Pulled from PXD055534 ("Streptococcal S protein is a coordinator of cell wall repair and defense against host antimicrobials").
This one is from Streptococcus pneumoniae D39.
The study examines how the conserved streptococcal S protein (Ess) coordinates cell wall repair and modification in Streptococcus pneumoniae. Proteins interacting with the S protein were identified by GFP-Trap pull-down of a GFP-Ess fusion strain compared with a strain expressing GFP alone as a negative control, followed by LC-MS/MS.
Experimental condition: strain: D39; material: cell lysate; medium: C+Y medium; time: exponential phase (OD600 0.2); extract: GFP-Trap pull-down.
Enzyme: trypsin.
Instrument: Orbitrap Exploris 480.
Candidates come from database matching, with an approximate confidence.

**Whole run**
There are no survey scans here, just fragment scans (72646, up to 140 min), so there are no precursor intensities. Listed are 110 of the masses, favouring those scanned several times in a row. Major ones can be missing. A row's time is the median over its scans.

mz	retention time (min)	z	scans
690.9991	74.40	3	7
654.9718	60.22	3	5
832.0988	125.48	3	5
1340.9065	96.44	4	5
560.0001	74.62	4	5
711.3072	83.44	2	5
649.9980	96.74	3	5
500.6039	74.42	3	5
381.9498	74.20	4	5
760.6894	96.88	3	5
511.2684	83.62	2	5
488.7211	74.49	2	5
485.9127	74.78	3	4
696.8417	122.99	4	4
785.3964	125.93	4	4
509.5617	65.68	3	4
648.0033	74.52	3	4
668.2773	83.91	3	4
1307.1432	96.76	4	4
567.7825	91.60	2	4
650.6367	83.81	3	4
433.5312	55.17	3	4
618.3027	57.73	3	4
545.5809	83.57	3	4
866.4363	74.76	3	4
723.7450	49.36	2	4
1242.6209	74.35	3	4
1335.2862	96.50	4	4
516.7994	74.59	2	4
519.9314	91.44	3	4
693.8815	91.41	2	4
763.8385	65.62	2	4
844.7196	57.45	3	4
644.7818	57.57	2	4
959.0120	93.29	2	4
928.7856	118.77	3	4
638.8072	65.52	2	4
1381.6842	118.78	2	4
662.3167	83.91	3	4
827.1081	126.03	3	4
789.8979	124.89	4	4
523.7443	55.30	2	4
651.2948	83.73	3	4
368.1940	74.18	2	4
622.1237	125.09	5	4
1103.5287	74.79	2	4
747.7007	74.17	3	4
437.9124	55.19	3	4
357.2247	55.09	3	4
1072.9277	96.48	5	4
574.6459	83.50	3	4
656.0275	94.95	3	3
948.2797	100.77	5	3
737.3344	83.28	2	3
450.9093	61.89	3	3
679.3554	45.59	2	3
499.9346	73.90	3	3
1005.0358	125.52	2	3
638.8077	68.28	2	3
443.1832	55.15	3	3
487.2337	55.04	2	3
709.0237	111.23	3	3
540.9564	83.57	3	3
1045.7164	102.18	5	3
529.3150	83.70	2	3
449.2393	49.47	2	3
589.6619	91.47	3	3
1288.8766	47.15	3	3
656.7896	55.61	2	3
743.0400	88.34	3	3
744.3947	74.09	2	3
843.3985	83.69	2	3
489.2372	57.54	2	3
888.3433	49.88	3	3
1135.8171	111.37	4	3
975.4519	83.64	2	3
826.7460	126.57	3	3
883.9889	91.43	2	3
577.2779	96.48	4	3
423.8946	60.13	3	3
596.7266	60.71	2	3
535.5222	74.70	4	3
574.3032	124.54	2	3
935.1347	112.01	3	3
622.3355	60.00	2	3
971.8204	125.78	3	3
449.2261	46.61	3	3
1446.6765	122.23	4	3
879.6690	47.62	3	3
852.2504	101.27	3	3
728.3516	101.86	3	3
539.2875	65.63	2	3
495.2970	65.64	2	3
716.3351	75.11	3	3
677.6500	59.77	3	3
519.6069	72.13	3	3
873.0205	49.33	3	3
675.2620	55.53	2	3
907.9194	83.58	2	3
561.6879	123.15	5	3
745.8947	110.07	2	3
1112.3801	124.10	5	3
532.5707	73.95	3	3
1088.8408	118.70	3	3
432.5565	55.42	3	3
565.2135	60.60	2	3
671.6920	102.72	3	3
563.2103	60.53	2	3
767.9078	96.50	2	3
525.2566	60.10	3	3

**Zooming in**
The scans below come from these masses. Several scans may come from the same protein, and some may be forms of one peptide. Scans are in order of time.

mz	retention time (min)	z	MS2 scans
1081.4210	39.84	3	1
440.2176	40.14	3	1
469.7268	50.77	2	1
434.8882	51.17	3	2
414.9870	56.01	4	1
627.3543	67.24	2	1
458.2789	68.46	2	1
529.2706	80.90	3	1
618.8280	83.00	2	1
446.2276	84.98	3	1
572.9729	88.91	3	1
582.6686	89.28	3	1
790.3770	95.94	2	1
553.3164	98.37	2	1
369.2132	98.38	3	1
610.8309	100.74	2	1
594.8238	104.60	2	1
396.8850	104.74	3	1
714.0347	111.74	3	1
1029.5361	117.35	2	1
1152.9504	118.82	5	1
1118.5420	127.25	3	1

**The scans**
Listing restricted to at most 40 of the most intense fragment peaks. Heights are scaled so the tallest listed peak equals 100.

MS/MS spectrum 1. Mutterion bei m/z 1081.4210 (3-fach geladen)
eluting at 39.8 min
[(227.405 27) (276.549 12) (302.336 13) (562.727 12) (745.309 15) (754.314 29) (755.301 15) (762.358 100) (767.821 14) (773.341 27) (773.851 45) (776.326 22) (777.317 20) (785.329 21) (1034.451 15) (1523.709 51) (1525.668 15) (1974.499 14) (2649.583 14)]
Leading candidate: unidentified

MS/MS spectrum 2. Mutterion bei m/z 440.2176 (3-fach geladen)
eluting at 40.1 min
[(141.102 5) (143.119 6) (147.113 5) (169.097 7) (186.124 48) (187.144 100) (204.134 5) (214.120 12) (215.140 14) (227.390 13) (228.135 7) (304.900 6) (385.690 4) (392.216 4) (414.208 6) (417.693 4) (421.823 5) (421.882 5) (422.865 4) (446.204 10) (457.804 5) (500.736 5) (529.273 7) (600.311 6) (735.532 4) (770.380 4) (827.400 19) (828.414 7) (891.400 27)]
Leading candidate: TLNVGSM[Oxidation]AHSTGK, 99%
From: PTS system mannose-specific EIIAB component (manL, A0A0H2ZLY8)
Identified fragments:
147.113,y1
204.134,y2
392.216,y4
529.273,y5
600.311,y6
417.693,y8²⁺
891.400,y9
446.204,y9²⁺
215.140,b2
186.124,y2-H2O
770.380,y8-CH4SO
827.400,y9-CH4SO
414.208,y9-CH4SO²⁺
187.144,a2
214.120,int NV
228.135,int LN

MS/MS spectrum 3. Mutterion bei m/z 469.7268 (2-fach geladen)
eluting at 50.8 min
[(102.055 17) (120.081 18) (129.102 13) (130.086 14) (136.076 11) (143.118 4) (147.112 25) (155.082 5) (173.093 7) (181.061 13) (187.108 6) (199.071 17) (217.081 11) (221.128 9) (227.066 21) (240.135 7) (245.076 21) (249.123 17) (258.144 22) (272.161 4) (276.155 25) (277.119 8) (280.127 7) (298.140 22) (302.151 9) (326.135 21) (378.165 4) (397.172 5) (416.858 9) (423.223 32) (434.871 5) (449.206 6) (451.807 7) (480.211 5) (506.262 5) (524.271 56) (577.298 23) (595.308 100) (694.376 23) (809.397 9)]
Leading candidate: EDVATFEK, 99%
From: PTS system mannose-specific EIIAB component (manL, A0A0H2ZLY8)
Identified fragments:
147.112,y1
276.155,y2
423.223,y3
524.271,y4
595.308,y5
694.376,y6
809.397,y7
245.076,b2
129.102,y1-H2O
130.086,y1-NH3
258.144,y2-H2O
506.262,y4-H2O
577.298,y5-H2O
227.066,b2-H2O
326.135,b3-H2O
397.172,b4-H2O
102.055,a1
217.081,a2
155.082,int AT-H2O
173.093,int AT
221.128,int TF-CO
249.123,int TF
272.161,int VAT
277.119,int FE
378.165,int TFE
449.206,int ATFE
120.081,Imm-F

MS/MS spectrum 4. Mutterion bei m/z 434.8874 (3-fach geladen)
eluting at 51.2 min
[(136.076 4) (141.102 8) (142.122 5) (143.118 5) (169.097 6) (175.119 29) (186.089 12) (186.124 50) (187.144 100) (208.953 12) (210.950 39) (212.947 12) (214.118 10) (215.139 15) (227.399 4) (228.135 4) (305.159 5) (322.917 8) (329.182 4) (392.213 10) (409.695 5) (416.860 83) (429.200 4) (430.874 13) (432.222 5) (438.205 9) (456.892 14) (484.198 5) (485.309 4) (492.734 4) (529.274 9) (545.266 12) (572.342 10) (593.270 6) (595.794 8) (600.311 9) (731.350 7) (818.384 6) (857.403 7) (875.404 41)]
Against scan 2, the neutral mass is about 15.99 Da lighter. Recurring here: scan 2's b2, y4, y5 and y6. Shifted by that mass, divided by the ion's charge: scan 2's y8²⁺ to 409.695, y9 to 875.404, y9²⁺ to 438.205.
Leading candidate: TLNVGSMAHSTGK, 99%
From: PTS system mannose-specific EIIAB component (manL, A0A0H2ZLY8)
Identified fragments:
392.213,y4
529.274,y5
600.311,y6
731.350,y7
818.384,y8
409.695,y8²⁺
875.404,y9
438.205,y9²⁺
215.139,b2
329.182,b3
186.124,y2-H2O
429.200,y9-H2O²⁺
187.144,a2

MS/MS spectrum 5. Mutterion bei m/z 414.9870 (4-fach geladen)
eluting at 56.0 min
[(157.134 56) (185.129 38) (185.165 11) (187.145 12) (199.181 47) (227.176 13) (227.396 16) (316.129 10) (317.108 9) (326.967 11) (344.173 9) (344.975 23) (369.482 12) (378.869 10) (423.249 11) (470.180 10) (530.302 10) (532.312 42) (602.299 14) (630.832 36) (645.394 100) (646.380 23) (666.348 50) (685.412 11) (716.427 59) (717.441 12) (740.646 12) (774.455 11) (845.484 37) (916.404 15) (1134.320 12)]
Leading candidate: IIVASDNVAKDDLRK, 90%
From: PTS system mannose-specific EIIAB component (manL, A0A0H2ZLY8)
Identified fragments:
774.455,y6
845.484,y7
423.249,y7²⁺
630.832,y11²⁺
666.348,y12²⁺
227.176,b2
199.181,a2
317.108,int SDN

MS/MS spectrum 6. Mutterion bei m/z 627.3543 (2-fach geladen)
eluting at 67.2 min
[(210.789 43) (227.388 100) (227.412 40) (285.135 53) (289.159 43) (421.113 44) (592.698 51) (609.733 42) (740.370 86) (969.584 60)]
Leading candidate: FHPTVNQGILK, 45%; or anything else, 55%
From: Glutamate dehydrogenase (gdhA, A0A0H2ZR49), if the peptide is right
Identified fragments:
969.584,y9
285.135,b2

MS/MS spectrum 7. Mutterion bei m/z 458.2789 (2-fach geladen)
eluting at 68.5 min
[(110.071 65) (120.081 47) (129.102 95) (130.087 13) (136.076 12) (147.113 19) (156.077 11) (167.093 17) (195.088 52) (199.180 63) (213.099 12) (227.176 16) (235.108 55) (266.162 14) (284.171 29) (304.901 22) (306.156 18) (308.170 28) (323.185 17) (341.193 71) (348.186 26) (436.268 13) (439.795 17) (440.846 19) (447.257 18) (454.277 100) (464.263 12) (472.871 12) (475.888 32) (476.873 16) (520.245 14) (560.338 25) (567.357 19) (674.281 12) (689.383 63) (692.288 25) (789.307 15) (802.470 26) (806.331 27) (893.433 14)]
Leading candidate: ILEIVNSK, 99%
From: Lactose phosphotransferase system repressor (lacR2, A0A0H2ZPE4)
Identified fragments:
147.113,y1
348.186,y3
447.257,y4
560.338,y5
689.383,y6
802.470,y7
227.176,b2
129.102,y1-H2O
130.087,y1-NH3
199.180,a2

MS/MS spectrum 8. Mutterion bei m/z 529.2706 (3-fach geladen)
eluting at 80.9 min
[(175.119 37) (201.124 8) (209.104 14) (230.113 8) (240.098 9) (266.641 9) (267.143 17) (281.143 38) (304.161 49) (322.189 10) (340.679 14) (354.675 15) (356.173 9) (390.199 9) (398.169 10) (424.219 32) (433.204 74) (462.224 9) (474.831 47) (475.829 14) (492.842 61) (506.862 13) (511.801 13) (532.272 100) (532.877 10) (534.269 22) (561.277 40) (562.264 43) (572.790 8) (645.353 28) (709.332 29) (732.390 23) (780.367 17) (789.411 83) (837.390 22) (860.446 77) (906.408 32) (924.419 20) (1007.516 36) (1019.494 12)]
Leading candidate: QEIAHFAGSLVEER, 99%
From: Lactose phosphotransferase system repressor (lacR2, A0A0H2ZPE4)
Identified fragments:
175.119,y1
304.161,y2
433.204,y3
532.272,y4
266.641,y4²⁺
645.353,y5
732.390,y6
789.411,y7
860.446,y8
1007.516,y9
572.790,y10²⁺
240.098,b2-H2O
424.219,b4-H2O
561.277,b5-H2O
562.264,b5-NH3
281.143,b5-H2O²⁺
709.332,b6-NH3
354.675,b6-H2O²⁺
780.367,b7-NH3
390.199,b7-H2O²⁺
837.390,b8-NH3
924.419,b9-NH3
462.224,b9-H2O²⁺
230.113,a2
201.124,int SL
209.104,int AH
322.189,int IAH
356.173,int AHF

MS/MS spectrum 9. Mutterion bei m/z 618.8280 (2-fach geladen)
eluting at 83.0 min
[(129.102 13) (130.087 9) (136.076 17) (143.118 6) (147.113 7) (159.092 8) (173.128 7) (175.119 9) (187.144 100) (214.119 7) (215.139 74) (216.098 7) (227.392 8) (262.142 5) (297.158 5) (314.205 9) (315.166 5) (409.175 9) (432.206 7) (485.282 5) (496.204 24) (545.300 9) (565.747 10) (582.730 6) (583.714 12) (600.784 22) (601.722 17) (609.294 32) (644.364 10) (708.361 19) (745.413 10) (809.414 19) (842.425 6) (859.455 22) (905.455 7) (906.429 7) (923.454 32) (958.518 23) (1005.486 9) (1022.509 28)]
Leading candidate: TLVNTVLSM[Oxidation]DK, 99%
From: PTS system mannose-specific EIIAB component (manL, A0A0H2ZLY8)
Identified fragments:
147.113,y1
262.142,y2
409.175,y3
496.204,y4
609.294,y5
708.361,y6
809.414,y7
923.454,y8
1022.509,y9
215.139,b2
314.205,b3
129.102,y1-H2O
130.087,y1-NH3
432.206,y4-CH4SO
644.364,y6-CH4SO
745.413,y7-CH4SO
859.455,y8-CH4SO
905.455,y8-H2O
906.429,y8-NH3
958.518,y9-CH4SO
1005.486,y9-NH3
187.144,a2
214.119,int VN
216.098,int NT
297.158,int VNT-H2O
315.166,int VNT

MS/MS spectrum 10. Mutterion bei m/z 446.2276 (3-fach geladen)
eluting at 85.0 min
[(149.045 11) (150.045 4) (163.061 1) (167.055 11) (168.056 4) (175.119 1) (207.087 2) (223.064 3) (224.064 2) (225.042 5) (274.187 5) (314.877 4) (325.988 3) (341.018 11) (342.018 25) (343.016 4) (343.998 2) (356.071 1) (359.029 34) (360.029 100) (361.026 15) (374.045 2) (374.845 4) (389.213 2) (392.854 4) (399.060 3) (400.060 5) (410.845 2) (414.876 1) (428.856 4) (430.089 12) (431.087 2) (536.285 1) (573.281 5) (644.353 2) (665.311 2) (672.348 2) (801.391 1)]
Leading candidate: MRDLGVEFDVR, 90%
From: PTS system mannose-specific EIIAB component (manL, A0A0H2ZLY8)
Identified fragments:
175.119,y1
274.187,y2
389.213,y3
536.285,y4
573.281,b5
672.348,b6
801.391,b7
644.353,a6

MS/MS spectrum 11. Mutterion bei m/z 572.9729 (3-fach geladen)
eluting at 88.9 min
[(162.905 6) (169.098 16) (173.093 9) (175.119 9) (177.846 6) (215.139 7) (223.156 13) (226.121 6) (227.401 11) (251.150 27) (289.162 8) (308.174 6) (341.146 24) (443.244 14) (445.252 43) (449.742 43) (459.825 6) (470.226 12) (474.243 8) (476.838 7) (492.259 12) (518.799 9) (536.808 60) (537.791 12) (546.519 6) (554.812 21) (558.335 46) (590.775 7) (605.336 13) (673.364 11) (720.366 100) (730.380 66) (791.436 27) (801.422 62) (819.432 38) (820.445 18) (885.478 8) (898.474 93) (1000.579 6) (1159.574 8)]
Leading candidate: HIGPSLDVPAGDIGVGGR, 99%
From: Glutamate dehydrogenase (gdhA, A0A0H2ZR49)
Identified fragments:
175.119,y1
289.162,y3
445.252,y5
558.335,y6
673.364,y7
730.380,y8
801.422,y9
898.474,y10
449.742,y10²⁺
251.150,b2
308.174,b3
492.259,b5
605.336,b6
720.366,b7
819.432,b8
1159.574,b12
474.243,b5-H2O
223.156,a2
791.436,a8
169.098,int PA
341.146,int PAGD

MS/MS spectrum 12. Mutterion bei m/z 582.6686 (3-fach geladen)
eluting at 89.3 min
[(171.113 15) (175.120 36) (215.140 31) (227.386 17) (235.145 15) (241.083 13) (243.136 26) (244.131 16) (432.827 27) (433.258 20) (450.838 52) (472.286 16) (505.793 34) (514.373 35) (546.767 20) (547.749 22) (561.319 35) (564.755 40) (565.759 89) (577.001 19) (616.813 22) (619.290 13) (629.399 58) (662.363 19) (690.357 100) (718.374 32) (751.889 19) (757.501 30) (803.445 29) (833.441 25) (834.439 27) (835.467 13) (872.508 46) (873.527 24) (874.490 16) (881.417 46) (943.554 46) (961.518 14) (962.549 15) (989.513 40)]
Leading candidate: RYLQELADKDLLIR, 99%
From: Lactose phosphotransferase system repressor (lacR2, A0A0H2ZPE4)
Identified fragments:
175.120,y1
514.373,y4
629.399,y5
757.501,y6
872.508,y7
943.554,y8
472.286,y8²⁺
433.258,b3
561.319,b4
690.357,b5
803.445,b6
874.490,b7
989.513,b8
616.813,b10²⁺
662.363,a5
961.518,a8
577.001,precursor-NH3³⁺
215.140,int EL-CO
243.136,int EL
244.131,int DK

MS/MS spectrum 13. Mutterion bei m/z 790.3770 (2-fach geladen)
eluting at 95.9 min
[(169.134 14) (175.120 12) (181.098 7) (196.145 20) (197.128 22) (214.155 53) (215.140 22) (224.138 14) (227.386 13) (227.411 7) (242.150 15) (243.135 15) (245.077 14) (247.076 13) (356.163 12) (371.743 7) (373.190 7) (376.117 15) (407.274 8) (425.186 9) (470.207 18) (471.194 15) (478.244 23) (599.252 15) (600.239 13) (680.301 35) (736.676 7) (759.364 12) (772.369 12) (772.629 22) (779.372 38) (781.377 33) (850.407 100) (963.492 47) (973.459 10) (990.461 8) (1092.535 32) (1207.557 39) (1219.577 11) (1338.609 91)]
Leading candidate: QIMDEIAVSDMTAR, 99%
From: Lactose phosphotransferase system repressor (lacR2, A0A0H2ZPE4)
Identified fragments:
175.120,y1
478.244,y4
680.301,y6
779.372,y7
850.407,y8
963.492,y9
1092.535,y10
1207.557,y11
1338.609,y12
242.150,b2
373.190,b3
224.138,b2-H2O
356.163,b3-NH3
470.207,b4-H2O
471.194,b4-NH3
599.252,b5-H2O
600.239,b5-NH3
214.155,a2
781.377,precursor-H2O²⁺
215.140,int EI-CO
243.135,int EI
245.077,int DE
247.076,int MD
376.117,int MDE

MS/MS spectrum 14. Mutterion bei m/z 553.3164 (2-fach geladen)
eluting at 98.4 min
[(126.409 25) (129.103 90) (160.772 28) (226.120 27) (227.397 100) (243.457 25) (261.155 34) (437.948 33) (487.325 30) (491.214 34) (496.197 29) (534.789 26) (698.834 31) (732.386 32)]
Leading candidate: KDLFDLINK, 90%
From: PTS system mannose-specific EIIAB component (manL, A0A0H2ZLY8)
Identified fragments:
261.155,y2
487.325,y4
732.386,b6
129.103,y1-H2O
226.120,b2-H2O
491.214,int DLFD

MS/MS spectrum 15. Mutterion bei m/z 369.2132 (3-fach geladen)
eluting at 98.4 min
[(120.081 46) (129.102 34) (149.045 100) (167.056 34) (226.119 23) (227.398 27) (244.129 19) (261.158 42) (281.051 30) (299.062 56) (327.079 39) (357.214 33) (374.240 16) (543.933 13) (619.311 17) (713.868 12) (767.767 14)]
Leading candidate: KDLFDLINK, 99%
From: PTS system mannose-specific EIIAB component (manL, A0A0H2ZLY8)
Identified fragments:
261.158,y2
374.240,y3
244.129,b2
357.214,b3
619.311,b5
129.102,y1-H2O
226.119,b2-H2O
120.081,Imm-F

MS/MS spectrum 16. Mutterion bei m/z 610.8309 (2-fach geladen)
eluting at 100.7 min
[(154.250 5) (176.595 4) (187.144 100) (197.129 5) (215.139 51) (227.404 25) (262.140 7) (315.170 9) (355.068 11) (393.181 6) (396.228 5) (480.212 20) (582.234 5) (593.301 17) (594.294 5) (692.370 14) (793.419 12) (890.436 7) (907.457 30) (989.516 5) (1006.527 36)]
Against scan 9, the neutral mass is about 15.99 Da lighter. Recurring here: scan 9's b2 and y2. Shifted by that mass: that scan's y3 to 393.181, y4 to 480.212, y5 to 593.301, y6 to 692.370, y7 to 793.419.
Leading candidate: TLVNTVLSMDK, 99%
From: PTS system mannose-specific EIIAB component (manL, A0A0H2ZLY8)
Identified fragments:
262.140,y2
393.181,y3
480.212,y4
593.301,y5
692.370,y6
793.419,y7
907.457,y8
1006.527,y9
215.139,b2
890.436,y8-NH3
197.129,b2-H2O
187.144,a2
315.170,int VNT

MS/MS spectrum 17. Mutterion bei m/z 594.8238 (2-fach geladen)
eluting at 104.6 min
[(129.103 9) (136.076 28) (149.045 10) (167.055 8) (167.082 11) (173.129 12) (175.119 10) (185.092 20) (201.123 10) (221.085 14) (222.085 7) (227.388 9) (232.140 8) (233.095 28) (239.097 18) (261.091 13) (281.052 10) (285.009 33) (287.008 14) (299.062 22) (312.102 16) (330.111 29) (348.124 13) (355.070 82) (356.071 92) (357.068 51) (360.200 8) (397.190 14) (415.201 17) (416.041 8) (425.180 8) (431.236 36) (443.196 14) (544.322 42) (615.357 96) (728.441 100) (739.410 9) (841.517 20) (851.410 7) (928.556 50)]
Leading candidate: EMSIIALAQGR, 99%
From: Uncharacterized protein (SPD_0410, A0A0H2ZN01)
Identified fragments:
175.119,y1
232.140,y2
360.200,y3
431.236,y4
544.322,y5
615.357,y6
728.441,y7
841.517,y8
928.556,y9
261.091,b2
348.124,b3
330.111,b3-H2O
443.196,b4-H2O
233.095,a2
173.129,int SI-CO
201.123,int SI

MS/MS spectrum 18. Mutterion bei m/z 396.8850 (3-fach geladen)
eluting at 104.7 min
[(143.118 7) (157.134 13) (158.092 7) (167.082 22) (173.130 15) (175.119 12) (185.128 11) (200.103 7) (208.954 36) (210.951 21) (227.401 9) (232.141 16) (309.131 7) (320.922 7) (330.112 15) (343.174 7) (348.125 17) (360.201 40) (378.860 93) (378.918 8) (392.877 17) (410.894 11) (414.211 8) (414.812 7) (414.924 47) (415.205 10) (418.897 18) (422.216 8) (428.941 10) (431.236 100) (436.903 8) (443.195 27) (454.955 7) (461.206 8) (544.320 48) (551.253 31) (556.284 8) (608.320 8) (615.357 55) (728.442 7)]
Same neutral mass as scan 17, at another charge and at about the same time. The peaks in common include that scan's b3, y1, y2, y3, y4, y5, y6 and y7.
Leading candidate: EMSIIALAQGR, 99%
From: Uncharacterized protein (SPD_0410, A0A0H2ZN01)
Identified fragments:
175.119,y1
232.141,y2
360.201,y3
431.236,y4
544.320,y5
615.357,y6
728.442,y7
348.125,b3
461.206,b4
158.092,y1-NH3
343.174,y3-NH3
414.211,y4-NH3
330.112,b3-H2O
443.195,b4-H2O
556.284,b5-H2O
157.134,int IA-CO
185.128,int IA
200.103,int AQ

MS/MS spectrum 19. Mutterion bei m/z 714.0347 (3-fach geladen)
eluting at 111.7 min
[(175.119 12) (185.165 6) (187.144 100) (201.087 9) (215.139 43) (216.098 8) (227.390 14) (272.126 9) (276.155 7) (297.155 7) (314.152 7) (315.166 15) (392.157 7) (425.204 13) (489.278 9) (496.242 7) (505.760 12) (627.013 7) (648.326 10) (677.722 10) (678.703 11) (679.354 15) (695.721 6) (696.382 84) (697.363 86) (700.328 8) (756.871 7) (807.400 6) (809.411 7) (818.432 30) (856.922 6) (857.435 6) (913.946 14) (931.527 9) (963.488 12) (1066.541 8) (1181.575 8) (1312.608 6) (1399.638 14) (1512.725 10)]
Compared with scan 16, this peptide measures about 919.44 Da heavier. Shared peaks include scan 16's b2. Shifted by that mass: scan 16's y2 to 1181.575 (y10 here), y3 to 1312.608 (y11 here), y4 to 1399.638 (y12 here), y5 to 1512.725 (y13 here).
Leading candidate: TLVNTVLSMDKEDVATFEK, 99%
From: PTS system mannose-specific EIIAB component (manL, A0A0H2ZLY8)
Identified fragments:
276.155,y2
809.411,y7
1066.541,y9
1181.575,y10
1312.608,y11
1399.638,y12
700.328,y12²⁺
1512.725,y13
756.871,y13²⁺
856.922,y15²⁺
913.946,y16²⁺
963.488,y17²⁺
215.139,b2
187.144,a2
297.155,int VNT-H2O
315.166,int VNT

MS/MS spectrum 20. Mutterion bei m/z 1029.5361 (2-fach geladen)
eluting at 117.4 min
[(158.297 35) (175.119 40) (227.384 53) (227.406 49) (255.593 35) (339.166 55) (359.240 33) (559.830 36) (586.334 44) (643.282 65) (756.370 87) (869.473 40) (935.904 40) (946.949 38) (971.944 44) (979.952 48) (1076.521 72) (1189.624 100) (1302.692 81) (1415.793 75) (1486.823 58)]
Leading candidate: FGETHALILFETPQDALR, 90%
From: PTS system mannose-specific EIIAB component (manL, A0A0H2ZLY8)
Identified fragments:
175.119,y1
359.240,y3
1076.521,y9
1189.624,y10
1302.692,y11
1415.793,y12
1486.823,y13
643.282,b6
756.370,b7

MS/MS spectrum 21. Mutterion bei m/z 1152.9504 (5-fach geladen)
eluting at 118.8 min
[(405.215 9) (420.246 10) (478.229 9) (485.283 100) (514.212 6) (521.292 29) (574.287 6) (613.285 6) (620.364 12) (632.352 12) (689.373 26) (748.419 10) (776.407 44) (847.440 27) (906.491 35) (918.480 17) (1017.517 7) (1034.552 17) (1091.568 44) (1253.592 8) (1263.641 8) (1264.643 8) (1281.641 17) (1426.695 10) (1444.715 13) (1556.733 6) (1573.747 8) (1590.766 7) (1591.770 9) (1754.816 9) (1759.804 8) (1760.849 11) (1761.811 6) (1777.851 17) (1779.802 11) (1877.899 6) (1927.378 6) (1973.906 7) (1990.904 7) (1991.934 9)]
Leading candidate: unidentified

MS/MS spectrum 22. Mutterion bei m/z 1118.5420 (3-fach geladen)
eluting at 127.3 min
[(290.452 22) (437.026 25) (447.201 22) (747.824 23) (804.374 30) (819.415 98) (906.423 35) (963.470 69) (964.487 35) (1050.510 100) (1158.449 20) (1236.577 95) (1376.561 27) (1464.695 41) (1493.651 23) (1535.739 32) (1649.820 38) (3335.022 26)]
Leading candidate: FNNAVAAFDAEDEVLVLADLWSGSPFNQASR, 90%
From: PTS system mannose-specific EIIAB component (manL, A0A0H2ZLY8)
Identified fragments:
819.415,y7
963.470,y9
1050.510,y10
1236.577,y11
1464.695,y13
1535.739,y14
447.201,b4
1493.651,b14

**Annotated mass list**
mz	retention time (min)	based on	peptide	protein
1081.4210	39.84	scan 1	unknown	-
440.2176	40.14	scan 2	TLNVGSM[Oxidation]AHSTGK	manL
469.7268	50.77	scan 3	EDVATFEK	manL
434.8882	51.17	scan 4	TLNVGSMAHSTGK	manL
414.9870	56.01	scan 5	IIVASDNVAKDDLRK	manL
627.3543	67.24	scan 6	FHPTVNQGILK (only a guess)	gdhA, if the peptide is right
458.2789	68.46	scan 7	ILEIVNSK	lacR2
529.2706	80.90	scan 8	QEIAHFAGSLVEER	lacR2
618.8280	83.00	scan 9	TLVNTVLSM[Oxidation]DK	manL
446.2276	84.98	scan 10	MRDLGVEFDVR	manL
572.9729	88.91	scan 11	HIGPSLDVPAGDIGVGGR	gdhA
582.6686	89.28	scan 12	RYLQELADKDLLIR	lacR2
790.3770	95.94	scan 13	QIMDEIAVSDMTAR	lacR2
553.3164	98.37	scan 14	KDLFDLINK	manL
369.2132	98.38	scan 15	KDLFDLINK	manL
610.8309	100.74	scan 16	TLVNTVLSMDK	manL
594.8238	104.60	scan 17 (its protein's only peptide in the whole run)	EMSIIALAQGR	Uncharacterized protein (A0A0H2ZN01) (rests on one peptide)
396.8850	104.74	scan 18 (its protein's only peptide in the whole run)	EMSIIALAQGR	Uncharacterized protein (A0A0H2ZN01) (rests on one peptide)
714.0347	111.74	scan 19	TLVNTVLSMDKEDVATFEK	manL
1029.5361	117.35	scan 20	FGETHALILFETPQDALR	manL
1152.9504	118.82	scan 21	unknown	-
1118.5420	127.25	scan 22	FNNAVAAFDAEDEVLVLADLWSGSPFNQASR	manL

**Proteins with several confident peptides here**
- Scans 2, 3, 4, 5, 9, 10, 14, 15, 16, 19, 20 and 22: 9 peptides of PTS system mannose-specific EIIAB component (manL, A0A0H2ZLY8). These scans cover residues 49-79, 196-210, 240-257, 267-309 and 317-325 of its 329 residues.
- Scans 7, 8, 12 and 13: 4 peptides of Lactose phosphotransferase system repressor (lacR2, A0A0H2ZPE4). These scans cover residues 10-17, 24-51 and 83-96 of its 253 residues.